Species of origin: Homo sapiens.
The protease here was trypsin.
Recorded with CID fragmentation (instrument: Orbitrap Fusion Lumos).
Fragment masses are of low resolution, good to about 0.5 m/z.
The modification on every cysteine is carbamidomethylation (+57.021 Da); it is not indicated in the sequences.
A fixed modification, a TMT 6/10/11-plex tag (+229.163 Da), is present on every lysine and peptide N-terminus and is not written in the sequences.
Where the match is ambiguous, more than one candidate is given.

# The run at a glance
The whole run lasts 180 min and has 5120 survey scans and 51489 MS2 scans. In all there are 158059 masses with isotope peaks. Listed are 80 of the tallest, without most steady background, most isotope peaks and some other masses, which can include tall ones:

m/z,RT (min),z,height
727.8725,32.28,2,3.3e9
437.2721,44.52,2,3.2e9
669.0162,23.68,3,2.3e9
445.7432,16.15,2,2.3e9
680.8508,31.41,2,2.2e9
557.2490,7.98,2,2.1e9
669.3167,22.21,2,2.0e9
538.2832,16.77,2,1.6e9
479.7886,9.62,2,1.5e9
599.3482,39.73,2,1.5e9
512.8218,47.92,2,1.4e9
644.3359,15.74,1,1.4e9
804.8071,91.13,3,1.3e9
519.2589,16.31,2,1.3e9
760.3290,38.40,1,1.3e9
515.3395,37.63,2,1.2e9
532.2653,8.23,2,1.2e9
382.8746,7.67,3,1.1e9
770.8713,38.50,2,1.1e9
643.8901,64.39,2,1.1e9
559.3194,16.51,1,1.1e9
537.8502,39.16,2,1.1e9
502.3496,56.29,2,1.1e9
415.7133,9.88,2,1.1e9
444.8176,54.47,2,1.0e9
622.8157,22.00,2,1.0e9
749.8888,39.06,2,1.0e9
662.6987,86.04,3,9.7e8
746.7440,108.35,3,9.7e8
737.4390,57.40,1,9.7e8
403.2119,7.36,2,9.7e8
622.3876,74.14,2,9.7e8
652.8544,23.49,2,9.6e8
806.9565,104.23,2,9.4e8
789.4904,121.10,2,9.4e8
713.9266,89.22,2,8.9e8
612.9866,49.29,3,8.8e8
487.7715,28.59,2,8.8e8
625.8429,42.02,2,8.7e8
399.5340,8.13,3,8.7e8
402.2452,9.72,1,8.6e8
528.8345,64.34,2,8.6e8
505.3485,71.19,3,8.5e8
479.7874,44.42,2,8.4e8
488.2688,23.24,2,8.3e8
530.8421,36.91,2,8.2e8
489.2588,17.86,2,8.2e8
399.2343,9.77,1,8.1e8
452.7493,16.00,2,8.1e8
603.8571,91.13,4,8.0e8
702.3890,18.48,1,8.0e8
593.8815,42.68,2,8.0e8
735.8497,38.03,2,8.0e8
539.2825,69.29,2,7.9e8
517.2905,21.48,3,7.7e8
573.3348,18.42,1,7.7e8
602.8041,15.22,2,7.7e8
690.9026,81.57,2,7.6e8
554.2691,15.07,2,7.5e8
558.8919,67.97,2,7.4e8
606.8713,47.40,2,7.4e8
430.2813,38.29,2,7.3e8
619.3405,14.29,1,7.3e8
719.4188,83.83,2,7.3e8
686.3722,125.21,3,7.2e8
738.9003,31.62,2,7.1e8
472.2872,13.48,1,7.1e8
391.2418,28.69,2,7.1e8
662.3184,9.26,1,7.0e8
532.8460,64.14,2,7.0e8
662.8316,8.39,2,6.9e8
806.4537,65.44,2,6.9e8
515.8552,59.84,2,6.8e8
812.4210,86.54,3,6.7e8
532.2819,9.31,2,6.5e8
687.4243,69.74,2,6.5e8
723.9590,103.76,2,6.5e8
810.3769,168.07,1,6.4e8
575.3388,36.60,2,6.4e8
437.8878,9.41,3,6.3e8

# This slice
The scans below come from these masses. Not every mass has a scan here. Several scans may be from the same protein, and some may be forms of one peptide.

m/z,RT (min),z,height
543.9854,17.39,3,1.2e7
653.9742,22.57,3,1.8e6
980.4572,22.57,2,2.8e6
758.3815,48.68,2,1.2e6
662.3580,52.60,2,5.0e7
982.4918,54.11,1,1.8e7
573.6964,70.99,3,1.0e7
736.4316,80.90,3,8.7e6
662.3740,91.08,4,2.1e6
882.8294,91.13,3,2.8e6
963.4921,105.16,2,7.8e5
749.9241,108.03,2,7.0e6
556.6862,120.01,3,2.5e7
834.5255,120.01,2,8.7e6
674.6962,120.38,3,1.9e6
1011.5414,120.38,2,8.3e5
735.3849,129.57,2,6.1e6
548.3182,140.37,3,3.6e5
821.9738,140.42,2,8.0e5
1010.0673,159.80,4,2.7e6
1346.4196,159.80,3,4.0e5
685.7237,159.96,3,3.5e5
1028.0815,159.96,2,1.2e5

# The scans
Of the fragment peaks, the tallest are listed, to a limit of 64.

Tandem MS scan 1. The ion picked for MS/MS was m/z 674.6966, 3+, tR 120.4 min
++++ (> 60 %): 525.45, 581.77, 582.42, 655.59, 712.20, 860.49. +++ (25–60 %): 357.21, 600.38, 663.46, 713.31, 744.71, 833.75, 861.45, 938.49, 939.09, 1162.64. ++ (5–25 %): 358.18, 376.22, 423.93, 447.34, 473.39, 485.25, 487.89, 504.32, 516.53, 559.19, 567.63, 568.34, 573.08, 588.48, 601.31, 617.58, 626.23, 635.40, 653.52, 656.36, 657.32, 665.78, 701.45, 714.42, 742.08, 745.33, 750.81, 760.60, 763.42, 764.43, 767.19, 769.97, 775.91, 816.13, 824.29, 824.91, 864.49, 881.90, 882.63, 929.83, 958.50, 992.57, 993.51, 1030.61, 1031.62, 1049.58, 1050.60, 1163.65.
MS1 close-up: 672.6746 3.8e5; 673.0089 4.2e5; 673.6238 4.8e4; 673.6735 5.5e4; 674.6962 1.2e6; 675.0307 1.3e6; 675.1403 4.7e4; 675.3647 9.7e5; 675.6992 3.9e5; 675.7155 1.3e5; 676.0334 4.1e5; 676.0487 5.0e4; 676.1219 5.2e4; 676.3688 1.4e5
Fragment assignments:
  357.21 y3 +PLQ
  485.25 y4 +Q
  600.38 y5 +D
  860.49 y7 +FL
  1030.61 y9 +GI
  635.40 b3 +EIY
  763.42 b4 +Q
  864.49 b5 +T
  992.57 b6 +Q
  1049.58 b7 +G
  525.45 b7²⁺
  1162.64 b8 +I
  581.77 b8²⁺
  655.59 b9²⁺ +F
  712.20 b10²⁺ +L
  833.75 b12²⁺ +DQ
  881.90 b13²⁺ +P
  938.49 b14²⁺ +L
  745.33 b4-H2O
  516.53 b7-H2O²⁺
  573.08 b8-H2O²⁺
  760.60 b11-H2O²⁺
  358.18 y3+i
  601.31 y5+i
  764.43 b4+i
  861.45 y7+i
  993.51 b6+i
  1031.62 y9+i
  1050.60 b7+i
  1163.65 b8+i
Proposed peptide: EIYQTQGIFLDQPLQ (confidence 0.99)

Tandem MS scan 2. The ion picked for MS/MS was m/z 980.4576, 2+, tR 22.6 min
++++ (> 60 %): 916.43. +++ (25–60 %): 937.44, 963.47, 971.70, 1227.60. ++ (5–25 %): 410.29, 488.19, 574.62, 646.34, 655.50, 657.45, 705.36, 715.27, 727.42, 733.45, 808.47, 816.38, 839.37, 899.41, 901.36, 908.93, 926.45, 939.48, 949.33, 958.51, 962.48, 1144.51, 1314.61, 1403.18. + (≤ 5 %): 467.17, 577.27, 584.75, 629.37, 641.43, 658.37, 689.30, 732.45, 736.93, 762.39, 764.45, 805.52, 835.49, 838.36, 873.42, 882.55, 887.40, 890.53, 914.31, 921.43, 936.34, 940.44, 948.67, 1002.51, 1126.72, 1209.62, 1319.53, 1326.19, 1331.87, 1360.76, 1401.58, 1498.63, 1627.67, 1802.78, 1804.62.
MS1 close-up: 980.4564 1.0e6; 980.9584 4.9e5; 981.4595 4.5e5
Fragment assignments:
  816.38 y8
  1002.51 y10 +GE
  1227.60 y13 +PGA
  1314.61 y14 +S
  1401.58 y15 +S
  736.93 y16²⁺ +A
  488.19 b2 +EE
  646.34 b4 +AS
  733.45 b5 +S
  887.40 b7 +PG
  958.51 b8 +A
  1144.51 b10 +GE
  1498.63 b14
  1627.67 b15 +E
  1209.62 y13-H2O
  715.27 b5-H2O
  705.36 a5
  971.70 precursor-H2O²⁺
Proposed peptide: EEASSPGAGEGPAEEGTR (confidence 0.99)

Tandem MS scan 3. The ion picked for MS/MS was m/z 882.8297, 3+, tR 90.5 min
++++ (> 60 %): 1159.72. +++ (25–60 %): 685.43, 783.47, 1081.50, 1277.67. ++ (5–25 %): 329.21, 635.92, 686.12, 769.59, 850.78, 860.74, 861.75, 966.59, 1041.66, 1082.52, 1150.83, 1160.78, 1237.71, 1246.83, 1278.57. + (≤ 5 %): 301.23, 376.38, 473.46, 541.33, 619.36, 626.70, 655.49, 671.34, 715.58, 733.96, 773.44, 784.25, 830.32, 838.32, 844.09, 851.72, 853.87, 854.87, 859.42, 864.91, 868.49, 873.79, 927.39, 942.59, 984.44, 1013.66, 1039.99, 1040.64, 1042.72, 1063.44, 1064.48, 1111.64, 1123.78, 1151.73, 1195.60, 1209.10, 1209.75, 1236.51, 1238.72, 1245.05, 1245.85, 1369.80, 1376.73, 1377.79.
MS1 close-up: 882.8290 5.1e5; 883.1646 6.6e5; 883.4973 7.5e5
Fragment assignments:
  773.44 y8
  830.32 y9 +G
  927.39 y10 +P
  984.44 y11 +G
  1081.50 y12 +P
  541.33 y12²⁺
  1277.67 y14 +PV
  1376.73 y15 +V
  966.59 y18²⁺ +PTK
  1039.99 y19²⁺ +F
  1159.72 y22²⁺ +PAA
  329.21 b1 +V
  715.58 b5
  635.92 b8²⁺ +PTK
  1369.80 b9 +V
  685.43 b9²⁺
  733.96 b10²⁺ +P
  783.47 b11²⁺ +V
  860.74 b13²⁺ +PG
  1064.48 y12-NH3
  301.23 a1
  1082.52 y12+i
  1278.57 y14+i
  1377.79 y15+i
Proposed peptide: VPAAFPTKVPVPGPGSGGNGPER (confidence 0.99)

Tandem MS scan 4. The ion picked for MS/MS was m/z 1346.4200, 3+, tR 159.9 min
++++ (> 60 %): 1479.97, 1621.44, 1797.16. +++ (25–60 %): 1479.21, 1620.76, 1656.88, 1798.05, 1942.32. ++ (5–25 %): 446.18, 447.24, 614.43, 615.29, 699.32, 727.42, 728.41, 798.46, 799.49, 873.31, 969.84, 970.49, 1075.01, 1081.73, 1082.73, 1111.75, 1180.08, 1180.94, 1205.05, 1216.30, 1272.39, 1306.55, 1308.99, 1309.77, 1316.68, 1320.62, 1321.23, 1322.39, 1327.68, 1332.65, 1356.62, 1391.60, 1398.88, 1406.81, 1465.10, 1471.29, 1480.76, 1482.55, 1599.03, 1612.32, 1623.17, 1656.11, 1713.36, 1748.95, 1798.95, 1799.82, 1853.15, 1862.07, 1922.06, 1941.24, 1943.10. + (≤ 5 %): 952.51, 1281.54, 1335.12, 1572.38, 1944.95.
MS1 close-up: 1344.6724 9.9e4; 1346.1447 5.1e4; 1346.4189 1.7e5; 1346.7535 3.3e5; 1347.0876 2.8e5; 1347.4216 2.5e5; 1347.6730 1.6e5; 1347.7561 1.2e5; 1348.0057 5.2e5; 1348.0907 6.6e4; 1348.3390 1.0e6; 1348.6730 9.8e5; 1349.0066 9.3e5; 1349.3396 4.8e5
Fragment assignments:
  1082.73 y10
  969.84 y18²⁺
  1180.08 y22²⁺
  1320.62 y25²⁺ +PLA
  1479.21 y28²⁺ +FVA
  1620.76 y31²⁺ +PAD
  1656.11 y32²⁺ +A
  446.18 b2 +SE
  614.43 b4 +PA
  727.42 b5 +L
  798.46 b6 +A
  1081.73 b9 +PAD
  1327.68 b11 +FV
  1398.88 b12 +A
  1713.36 b32²⁺
  1309.77 b11-H2O
  1748.95 a16
  1862.07 a17
  1075.01 y20²⁺ or y31-H2O³⁺
  728.41 b5+i
Proposed peptide: SEPALAPADFVAPLAPLPIPSNLFVPTPVSSVRPQGR (confidence 0.90)

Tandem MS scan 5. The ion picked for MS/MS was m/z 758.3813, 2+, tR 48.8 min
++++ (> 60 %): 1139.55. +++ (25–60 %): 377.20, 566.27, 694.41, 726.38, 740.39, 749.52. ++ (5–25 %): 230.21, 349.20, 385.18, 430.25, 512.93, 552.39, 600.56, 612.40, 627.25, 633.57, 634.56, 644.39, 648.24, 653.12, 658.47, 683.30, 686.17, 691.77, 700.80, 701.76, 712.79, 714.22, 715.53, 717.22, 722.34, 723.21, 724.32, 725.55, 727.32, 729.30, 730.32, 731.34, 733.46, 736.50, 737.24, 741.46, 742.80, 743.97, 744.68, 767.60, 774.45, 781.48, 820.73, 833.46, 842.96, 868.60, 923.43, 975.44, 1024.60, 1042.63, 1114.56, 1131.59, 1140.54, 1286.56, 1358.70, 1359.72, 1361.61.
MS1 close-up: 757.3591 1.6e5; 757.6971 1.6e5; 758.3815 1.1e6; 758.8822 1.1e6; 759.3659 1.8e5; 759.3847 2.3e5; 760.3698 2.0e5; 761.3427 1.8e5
Fragment assignments:
  385.18 y4
  612.40 y6 +AR
  683.30 y7 +A
  1042.63 y10 +CQA
  1139.55 y11 +P
  377.20 b1 +F
  833.46 b5
  975.44 b7 +AA
  1131.59 b8 +R
  566.27 b8²⁺
  737.24 y8-NH3
  1114.56 b8-NH3
  349.20 a1
  749.52 precursor-H2O²⁺
  1140.54 y11+i
Proposed peptide: FPCQAAARPGPD (confidence 0.99)

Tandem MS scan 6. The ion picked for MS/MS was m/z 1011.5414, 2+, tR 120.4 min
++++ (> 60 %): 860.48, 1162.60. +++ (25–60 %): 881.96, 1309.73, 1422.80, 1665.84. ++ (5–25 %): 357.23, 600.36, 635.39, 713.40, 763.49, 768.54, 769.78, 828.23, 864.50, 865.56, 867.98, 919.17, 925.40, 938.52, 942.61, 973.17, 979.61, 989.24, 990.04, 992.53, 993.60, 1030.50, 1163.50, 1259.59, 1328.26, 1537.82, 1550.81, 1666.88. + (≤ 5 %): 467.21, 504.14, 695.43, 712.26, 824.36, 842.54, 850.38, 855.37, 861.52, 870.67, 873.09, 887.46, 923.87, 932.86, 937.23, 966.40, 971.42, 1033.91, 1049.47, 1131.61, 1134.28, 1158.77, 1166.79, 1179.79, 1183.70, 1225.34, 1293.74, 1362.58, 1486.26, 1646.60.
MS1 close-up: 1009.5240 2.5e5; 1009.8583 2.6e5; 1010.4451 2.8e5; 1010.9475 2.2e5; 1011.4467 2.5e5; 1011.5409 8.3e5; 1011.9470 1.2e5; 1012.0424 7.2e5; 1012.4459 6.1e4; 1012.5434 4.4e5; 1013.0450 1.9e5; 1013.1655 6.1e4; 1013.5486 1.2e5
Same neutral mass as scan 1, at another charge and at about the same time. The peaks in common include that scan's b5, b6, b7, b8, y3, y5, y7 and y9.
Fragment assignments:
  357.23 y3 +PLQ
  600.36 y5 +DQ
  713.40 y6 +L
  860.48 y7 +F
  1030.50 y9 +GI
  1158.77 y10 +Q
  1259.59 y11 +T
  1550.81 y13 +YQ
  635.39 b3 +EIY
  763.49 b4 +Q
  864.50 b5 +T
  992.53 b6 +Q
  1049.47 b7 +G
  1162.60 b8 +I
  1309.73 b9 +F
  1422.80 b10 +L
  1537.82 b11 +D
  1665.84 b12 +Q
  467.21 y4-H2O
  695.43 y6-H2O
  842.54 y7-H2O
  861.52 y7+i
  993.60 b6+i
  1163.50 b8+i
  1666.88 b12+i
Proposed peptide: EIYQTQGIFLDQPLQ (confidence 0.99)

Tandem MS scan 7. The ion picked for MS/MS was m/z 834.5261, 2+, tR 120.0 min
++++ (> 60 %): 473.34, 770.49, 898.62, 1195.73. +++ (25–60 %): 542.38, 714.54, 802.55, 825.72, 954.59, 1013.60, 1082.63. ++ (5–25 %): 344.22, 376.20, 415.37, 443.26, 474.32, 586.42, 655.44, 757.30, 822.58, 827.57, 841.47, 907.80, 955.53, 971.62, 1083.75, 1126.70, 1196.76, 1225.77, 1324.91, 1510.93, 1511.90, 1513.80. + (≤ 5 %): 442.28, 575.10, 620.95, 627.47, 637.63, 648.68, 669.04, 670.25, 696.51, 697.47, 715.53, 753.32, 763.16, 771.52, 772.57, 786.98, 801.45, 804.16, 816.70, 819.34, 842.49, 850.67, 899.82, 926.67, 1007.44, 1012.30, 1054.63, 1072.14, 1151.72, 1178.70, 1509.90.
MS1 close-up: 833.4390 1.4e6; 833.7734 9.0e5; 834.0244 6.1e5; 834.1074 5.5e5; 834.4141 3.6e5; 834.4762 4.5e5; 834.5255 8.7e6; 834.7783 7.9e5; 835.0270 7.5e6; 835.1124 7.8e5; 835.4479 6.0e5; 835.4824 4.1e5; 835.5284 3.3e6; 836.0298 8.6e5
Fragment assignments:
  376.20 y1 +K
  473.34 y2 +P
  586.42 y3 +L
  714.54 y4 +Q
  827.57 y5 +L
  898.62 y6 +A
  1013.60 y7 +D
  1126.70 y8 +L
  1225.77 y9 +V
  1324.91 y10 +V
  344.22 b1 +N
  443.26 b2 +V
  542.38 b3 +V
  655.44 b4 +L
  770.49 b5 +D
  841.47 b6 +A
  954.59 b7 +L
  1082.63 b8 +Q
  1195.73 b9 +L
  696.51 y4-H2O
  1178.70 b9-NH3
  415.37 a2
  627.47 a4
  926.67 a7
  1054.63 a8
  825.72 precursor-H2O²⁺
  474.32 y2+i
  715.53 y4+i
  771.52 b5+i
  842.49 b6+i
  955.53 b7+i
  1083.75 b8+i
  1196.76 b9+i
Proposed peptide: NVVLDALQLPK (confidence 0.99)

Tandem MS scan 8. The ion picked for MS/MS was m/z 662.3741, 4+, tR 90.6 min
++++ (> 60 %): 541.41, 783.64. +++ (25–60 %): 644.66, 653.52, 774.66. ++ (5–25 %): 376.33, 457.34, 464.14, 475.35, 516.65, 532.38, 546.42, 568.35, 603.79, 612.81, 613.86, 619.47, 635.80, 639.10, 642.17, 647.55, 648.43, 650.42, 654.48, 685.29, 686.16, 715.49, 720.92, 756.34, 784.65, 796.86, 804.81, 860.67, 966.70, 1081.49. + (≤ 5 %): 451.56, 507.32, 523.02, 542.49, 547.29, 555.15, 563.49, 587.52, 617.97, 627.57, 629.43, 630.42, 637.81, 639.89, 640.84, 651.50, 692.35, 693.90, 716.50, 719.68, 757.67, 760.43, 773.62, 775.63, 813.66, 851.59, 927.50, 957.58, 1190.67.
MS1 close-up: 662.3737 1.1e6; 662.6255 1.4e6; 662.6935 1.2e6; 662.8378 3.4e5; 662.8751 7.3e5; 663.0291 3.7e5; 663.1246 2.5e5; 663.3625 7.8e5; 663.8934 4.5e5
The same neutral mass as scan 3, in a different charge state and at about the same time. Shared peaks include that scan's b8²⁺, b9²⁺, b11²⁺, b13²⁺, y10, y12, y12²⁺ and y18²⁺.
Fragment assignments:
  629.43 y6
  927.50 y10
  1081.49 y12 +PG
  541.41 y12²⁺
  966.70 y18²⁺
  644.66 y18³⁺
  568.35 b4
  715.49 b5 +F
  635.80 b8²⁺ +PTK
  685.29 b9²⁺ +V
  783.64 b11²⁺ +PV
  860.67 b13²⁺ +PG
  756.34 y8-NH3
  532.38 y12-H2O²⁺
  774.66 b11-H2O²⁺
  716.50 b5+i
Proposed peptide: VPAAFPTKVPVPGPGSGGNGPER (confidence 0.90)

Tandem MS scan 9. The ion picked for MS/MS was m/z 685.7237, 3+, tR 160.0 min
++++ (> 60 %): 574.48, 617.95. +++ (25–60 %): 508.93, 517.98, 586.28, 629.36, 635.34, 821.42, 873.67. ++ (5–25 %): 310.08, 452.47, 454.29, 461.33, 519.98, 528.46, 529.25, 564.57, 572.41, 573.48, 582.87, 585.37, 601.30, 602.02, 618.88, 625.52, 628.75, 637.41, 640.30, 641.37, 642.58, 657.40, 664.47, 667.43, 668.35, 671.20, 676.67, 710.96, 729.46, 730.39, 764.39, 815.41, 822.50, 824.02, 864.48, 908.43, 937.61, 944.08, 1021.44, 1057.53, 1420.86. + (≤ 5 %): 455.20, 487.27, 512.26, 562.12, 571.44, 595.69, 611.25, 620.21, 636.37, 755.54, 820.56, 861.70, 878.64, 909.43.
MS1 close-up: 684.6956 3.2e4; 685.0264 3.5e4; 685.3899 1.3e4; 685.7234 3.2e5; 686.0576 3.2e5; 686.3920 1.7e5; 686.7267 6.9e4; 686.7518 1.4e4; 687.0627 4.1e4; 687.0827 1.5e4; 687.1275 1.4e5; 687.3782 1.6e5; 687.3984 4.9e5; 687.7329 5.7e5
Fragment assignments:
  310.08 y2 +QY
  635.34 y5 +PEV
  764.39 y6 +E
  821.42 y7 +G
  908.43 y8 +S
  1021.44 y9 +L
  820.56 b6
  461.33 b7²⁺ +T
  517.98 b8²⁺ +L
  574.48 b9²⁺ +L
  617.95 b10²⁺ +S
  1420.86 b12 +GE
  710.96 b12²⁺
  824.02 b14²⁺ +PE
  873.67 b15²⁺ +V
  937.61 b16²⁺ +Q
  508.93 b8-H2O²⁺
  637.41 b11-H2O²⁺
  636.37 y5+i
  822.50 y7+i
  909.43 y8+i
Proposed peptide: LAPPLVTLLSGEPEVQY (confidence 0.90)

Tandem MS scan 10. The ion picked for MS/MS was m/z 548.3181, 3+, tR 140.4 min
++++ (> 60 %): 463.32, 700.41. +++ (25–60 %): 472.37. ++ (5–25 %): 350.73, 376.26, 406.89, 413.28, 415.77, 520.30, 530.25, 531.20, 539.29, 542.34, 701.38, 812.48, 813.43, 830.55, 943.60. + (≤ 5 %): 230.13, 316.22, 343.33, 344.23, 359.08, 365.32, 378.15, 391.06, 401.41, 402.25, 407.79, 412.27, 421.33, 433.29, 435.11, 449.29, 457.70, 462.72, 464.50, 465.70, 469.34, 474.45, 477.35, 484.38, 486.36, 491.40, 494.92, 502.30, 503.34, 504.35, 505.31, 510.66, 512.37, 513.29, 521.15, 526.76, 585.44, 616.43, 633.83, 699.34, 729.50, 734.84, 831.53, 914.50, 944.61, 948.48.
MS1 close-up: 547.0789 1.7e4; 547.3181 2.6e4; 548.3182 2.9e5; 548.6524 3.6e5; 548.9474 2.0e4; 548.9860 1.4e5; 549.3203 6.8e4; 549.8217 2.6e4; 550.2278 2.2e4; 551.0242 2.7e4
Fragment assignments:
  700.41 y6
  350.73 y6²⁺
  457.70 y8²⁺ +TL
  616.43 b4
  729.50 b5 +L
  830.55 b6 +T
  415.77 b6²⁺
  943.60 b7 +L
  472.37 b7²⁺
  699.34 b11²⁺
  812.48 b6-H2O
  406.89 b6-H2O²⁺
  463.32 b7-H2O²⁺
  542.34 precursor-H2O³⁺
  701.38 y6+i
  831.53 b6+i
  944.61 b7+i
Proposed peptide: LAAMLTLPEDLAR (confidence 0.99)

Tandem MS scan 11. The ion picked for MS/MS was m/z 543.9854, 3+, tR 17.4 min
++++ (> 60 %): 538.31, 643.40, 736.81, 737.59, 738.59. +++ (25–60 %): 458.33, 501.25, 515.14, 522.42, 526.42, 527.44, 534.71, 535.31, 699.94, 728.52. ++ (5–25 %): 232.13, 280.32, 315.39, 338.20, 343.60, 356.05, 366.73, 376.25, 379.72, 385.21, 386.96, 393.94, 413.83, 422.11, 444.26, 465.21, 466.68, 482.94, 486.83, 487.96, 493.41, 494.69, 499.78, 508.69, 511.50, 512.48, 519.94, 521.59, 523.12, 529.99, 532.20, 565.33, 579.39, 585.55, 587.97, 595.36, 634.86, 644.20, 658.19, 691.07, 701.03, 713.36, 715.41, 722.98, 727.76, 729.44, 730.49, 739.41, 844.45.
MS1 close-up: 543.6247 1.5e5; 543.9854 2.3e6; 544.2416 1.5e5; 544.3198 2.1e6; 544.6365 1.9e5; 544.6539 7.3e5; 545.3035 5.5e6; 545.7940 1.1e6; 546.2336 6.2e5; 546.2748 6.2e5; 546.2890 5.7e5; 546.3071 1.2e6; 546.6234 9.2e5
Fragment assignments:
  232.13 y2 +GR
  715.41 y6
  844.45 y7 +E
  486.83 y8²⁺ +Q
  522.42 y9²⁺ +A
  393.94 b3²⁺ +KAQ
  458.33 b4²⁺ +E
  515.14 b5²⁺ +N
  579.39 b6²⁺ +Q
  643.40 b7²⁺ +Q
  699.94 b8²⁺ +I
  728.52 b9²⁺ +G
  691.07 b8-H2O²⁺
  538.31 precursor-H2O³⁺
Proposed peptide: KAQENQQIGR (confidence 0.99)

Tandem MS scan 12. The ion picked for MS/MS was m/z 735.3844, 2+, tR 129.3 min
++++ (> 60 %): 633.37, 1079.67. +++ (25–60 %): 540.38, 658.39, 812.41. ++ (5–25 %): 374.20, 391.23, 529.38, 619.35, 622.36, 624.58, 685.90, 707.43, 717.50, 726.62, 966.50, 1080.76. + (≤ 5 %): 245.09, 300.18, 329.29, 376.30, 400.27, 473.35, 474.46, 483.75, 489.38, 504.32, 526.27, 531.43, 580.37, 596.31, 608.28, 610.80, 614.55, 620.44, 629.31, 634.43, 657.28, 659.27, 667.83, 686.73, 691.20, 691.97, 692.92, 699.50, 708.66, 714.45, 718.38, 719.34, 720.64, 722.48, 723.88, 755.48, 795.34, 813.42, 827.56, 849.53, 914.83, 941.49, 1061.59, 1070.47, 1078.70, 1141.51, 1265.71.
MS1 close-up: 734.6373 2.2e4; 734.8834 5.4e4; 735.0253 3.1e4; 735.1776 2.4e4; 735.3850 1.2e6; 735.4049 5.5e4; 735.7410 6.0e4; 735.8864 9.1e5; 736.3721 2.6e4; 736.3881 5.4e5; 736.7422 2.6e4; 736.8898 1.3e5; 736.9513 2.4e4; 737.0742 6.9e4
Fragment assignments:
  391.23 y2 +WW
  504.32 y3 +L
  812.41 y6 +PPN
  941.49 y7 +E
  529.38 b3 +VAE
  658.39 b4 +E
  755.48 b5 +P
  966.50 b7 +PN
  1079.67 b8 +L
  1265.71 b9 +W
  374.20 y2-NH3
  1061.59 b8-H2O
  726.62 precursor-H2O²⁺
  659.27 b4+i
  813.42 y6+i
  1080.76 b8+i
Proposed peptide: VAEEPPNLWW (confidence 0.99)

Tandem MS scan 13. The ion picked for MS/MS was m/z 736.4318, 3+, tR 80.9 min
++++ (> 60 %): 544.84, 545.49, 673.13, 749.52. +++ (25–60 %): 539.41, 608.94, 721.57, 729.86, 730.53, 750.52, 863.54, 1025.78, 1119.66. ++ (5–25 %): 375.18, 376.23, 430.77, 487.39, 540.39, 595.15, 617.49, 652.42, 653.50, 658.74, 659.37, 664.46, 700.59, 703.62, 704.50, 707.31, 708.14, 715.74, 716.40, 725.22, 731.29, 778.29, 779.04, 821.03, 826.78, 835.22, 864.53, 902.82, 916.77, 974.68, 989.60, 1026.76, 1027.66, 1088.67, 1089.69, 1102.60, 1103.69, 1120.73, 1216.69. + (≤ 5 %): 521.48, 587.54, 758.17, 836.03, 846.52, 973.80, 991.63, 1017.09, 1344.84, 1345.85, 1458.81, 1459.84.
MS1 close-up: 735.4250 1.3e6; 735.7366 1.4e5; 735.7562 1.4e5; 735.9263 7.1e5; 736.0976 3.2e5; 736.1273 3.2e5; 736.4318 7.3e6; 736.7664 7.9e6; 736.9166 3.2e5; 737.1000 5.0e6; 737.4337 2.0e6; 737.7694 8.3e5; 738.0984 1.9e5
Fragment assignments:
  376.23 y1 +K
  617.49 y3 +LQ
  1216.69 y8
  608.94 y8²⁺
  1344.84 y9 +Q
  673.13 y9²⁺
  729.86 y10²⁺ +I
  778.29 y11²⁺ +P
  863.54 b5
  991.63 b6 +Q
  487.39 y2-NH3
  846.52 b5-NH3
  974.68 b6-NH3
  916.77 b13²⁺ or y13-H2O²⁺
  730.53 precursor-H2O³⁺
  864.53 b5+i
  1345.85 y9+i
Proposed peptide: QQEPIQILLIFLQK and a calcium ion in place of two protons (+37.947 Da), position not fixed by the fragments (confidence 0.80)

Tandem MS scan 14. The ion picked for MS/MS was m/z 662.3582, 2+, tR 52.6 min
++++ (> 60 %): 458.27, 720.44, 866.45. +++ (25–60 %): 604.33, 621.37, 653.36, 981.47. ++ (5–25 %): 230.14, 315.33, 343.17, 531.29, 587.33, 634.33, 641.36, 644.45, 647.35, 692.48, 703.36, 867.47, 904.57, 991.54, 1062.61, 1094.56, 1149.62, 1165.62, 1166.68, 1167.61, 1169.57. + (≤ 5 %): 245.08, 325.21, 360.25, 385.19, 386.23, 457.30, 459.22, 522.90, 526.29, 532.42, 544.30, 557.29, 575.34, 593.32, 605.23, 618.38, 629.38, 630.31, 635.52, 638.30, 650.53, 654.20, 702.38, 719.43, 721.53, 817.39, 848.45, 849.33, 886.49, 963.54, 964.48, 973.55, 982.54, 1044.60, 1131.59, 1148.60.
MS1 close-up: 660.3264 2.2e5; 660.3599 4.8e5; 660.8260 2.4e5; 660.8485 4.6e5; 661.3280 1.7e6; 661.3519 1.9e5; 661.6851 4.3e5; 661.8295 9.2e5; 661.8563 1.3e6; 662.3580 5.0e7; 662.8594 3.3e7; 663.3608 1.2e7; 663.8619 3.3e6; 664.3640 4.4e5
Fragment assignments:
  604.33 y6
  703.36 y7 +V
  866.45 y8 +Y
  981.47 y9 +D
  343.17 b1 +L
  458.27 b2 +D
  621.37 b3 +Y
  720.44 b4 +V
  904.57 b6 +PS
  991.54 b7 +S
  1062.61 b8 +A
  1149.62 b9 +S
  587.33 y6-NH3
  848.45 y8-H2O
  886.49 b6-H2O
  973.55 b7-H2O
  1044.60 b8-H2O
  1131.59 b9-H2O
  593.32 a3
  692.48 a4
  653.36 precursor-H2O²⁺
  459.22 b2+i
  605.23 y6+i
  721.53 b4+i
  867.47 y8+i
  982.54 y9+i
Proposed peptide: LDYVPSSASR (confidence 0.99)

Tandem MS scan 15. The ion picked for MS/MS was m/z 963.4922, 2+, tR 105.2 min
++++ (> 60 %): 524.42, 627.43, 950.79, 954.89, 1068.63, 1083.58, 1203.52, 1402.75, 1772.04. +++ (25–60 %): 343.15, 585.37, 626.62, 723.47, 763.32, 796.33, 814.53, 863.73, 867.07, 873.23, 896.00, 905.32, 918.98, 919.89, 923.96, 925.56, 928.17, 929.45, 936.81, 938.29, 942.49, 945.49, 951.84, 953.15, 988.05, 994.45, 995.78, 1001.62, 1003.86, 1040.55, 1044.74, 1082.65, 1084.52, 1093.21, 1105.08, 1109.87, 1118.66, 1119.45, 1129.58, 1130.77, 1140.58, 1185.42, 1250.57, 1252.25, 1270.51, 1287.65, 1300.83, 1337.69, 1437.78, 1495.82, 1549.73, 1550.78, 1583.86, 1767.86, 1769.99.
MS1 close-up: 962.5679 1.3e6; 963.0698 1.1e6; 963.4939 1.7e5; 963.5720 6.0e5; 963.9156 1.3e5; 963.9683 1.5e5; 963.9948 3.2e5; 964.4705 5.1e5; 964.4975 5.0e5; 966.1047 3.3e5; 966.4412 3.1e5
Fragment assignments:
  524.42 y4
  1084.52 y9
  1270.51 y11 +GE
  1583.86 y14 +IEA
  343.15 b1 +L
  585.37 b3 +IE
  1083.58 b8
  1140.58 b9 +G
  1287.65 b10 +F
  1402.75 b11 +D
  954.89 precursor-H2O²⁺
Proposed peptide: LIEAGEQLGFDYGER (confidence 0.99)

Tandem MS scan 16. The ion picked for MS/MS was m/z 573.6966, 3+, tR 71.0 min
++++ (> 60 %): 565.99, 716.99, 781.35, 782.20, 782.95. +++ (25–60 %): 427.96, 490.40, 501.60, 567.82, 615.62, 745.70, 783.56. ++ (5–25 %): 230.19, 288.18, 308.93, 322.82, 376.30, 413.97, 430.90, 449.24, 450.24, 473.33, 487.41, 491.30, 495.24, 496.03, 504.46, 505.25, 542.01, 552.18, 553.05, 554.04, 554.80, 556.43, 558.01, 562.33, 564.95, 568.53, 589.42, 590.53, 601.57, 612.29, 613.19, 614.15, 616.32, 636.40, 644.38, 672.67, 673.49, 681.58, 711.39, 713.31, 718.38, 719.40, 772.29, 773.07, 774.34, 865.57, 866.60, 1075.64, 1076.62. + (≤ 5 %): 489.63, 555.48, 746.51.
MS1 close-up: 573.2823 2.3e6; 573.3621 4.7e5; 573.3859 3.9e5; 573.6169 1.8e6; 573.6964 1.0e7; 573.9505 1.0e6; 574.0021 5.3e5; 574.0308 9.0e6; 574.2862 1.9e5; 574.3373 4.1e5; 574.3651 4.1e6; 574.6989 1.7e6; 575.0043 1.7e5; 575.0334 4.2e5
Fragment assignments:
  376.30 y1 +K
  490.40 y2 +N
  589.42 y3 +V
  718.38 y4 +E
  865.57 y5 +F
  1075.64 y7 +PI
  716.99 y8²⁺ +K
  644.38 b2 +GK
  322.82 b2²⁺
  427.96 b4²⁺ +PI
  501.60 b5²⁺ +F
  565.99 b6²⁺ +E
  615.62 b7²⁺ +V
  672.67 b8²⁺ +N
  473.33 y2-NH3
  567.82 precursor-H2O³⁺
  491.30 y2+i
  590.53 y3+i
  719.40 y4+i
  866.60 y5+i
  1076.62 y7+i
Proposed peptide: GKPIFEVNK (confidence 0.99)

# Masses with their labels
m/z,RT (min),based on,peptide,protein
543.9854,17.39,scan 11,KAQENQQIGR,DDHD2
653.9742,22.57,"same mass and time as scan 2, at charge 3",EEASSPGAGEGPAEEGTR,FAM83H
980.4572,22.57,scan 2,EEASSPGAGEGPAEEGTR,FAM83H
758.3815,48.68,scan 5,FPCQAAARPGPD,FAM83H
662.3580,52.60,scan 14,LDYVPSSASR,FAM83H
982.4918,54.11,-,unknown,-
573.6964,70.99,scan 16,GKPIFEVNK,SCYL2
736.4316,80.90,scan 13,"QQEPIQILLIFLQK and a calcium ion in place of two protons (+37.947 Da), position not fixed by the fragments (uncertain)","SCYL2, if the peptide is right"
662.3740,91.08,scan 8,VPAAFPTKVPVPGPGSGGNGPER,FAM83H
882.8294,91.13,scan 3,VPAAFPTKVPVPGPGSGGNGPER,FAM83H
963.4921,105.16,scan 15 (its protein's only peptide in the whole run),LIEAGEQLGFDYGER,EHMT1 (rests on one peptide)
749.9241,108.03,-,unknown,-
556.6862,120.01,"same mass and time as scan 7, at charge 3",NVVLDALQLPK,FBXL18
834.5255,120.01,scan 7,NVVLDALQLPK,FBXL18
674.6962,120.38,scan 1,EIYQTQGIFLDQPLQ,DDHD2
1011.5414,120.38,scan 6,EIYQTQGIFLDQPLQ,DDHD2
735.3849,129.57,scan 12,VAEEPPNLWW,FBXL18
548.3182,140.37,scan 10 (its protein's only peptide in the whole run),LAAMLTLPEDLAR,PDP2 (rests on one peptide)
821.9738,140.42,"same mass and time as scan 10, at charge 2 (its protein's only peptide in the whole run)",LAAMLTLPEDLAR,PDP2 (rests on one peptide)
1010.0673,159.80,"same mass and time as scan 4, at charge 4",SEPALAPADFVAPLAPLPIPSNLFVPTPVSSVRPQGR,SEC16A
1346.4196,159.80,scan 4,SEPALAPADFVAPLAPLPIPSNLFVPTPVSSVRPQGR,SEC16A
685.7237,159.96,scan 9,LAPPLVTLLSGEPEVQY,AP2B1
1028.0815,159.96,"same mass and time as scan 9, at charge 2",LAPPLVTLLSGEPEVQY,AP2B1

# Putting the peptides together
- Scans 1, 6 and 11: 2 peptides of Triacylglycerol hydrolase DDHD2 (DDHD2, O94830). These scans cover residues 255-264 and 697-711 of its 711 residues.
- Scans 2, 3, 5, 8 and 14: 4 peptides of Protein FAM83H (FAM83H, Q6ZRV2). These scans cover residues 508-517, 548-559, 632-654 and 1143-1160 of its 1179 residues.
- Scans 7 and 12: 2 peptides of F-box/LRR-repeat protein 18 (FBXL18, Q96ME1). These scans cover residues 289-299 and 709-718 of its 718 residues.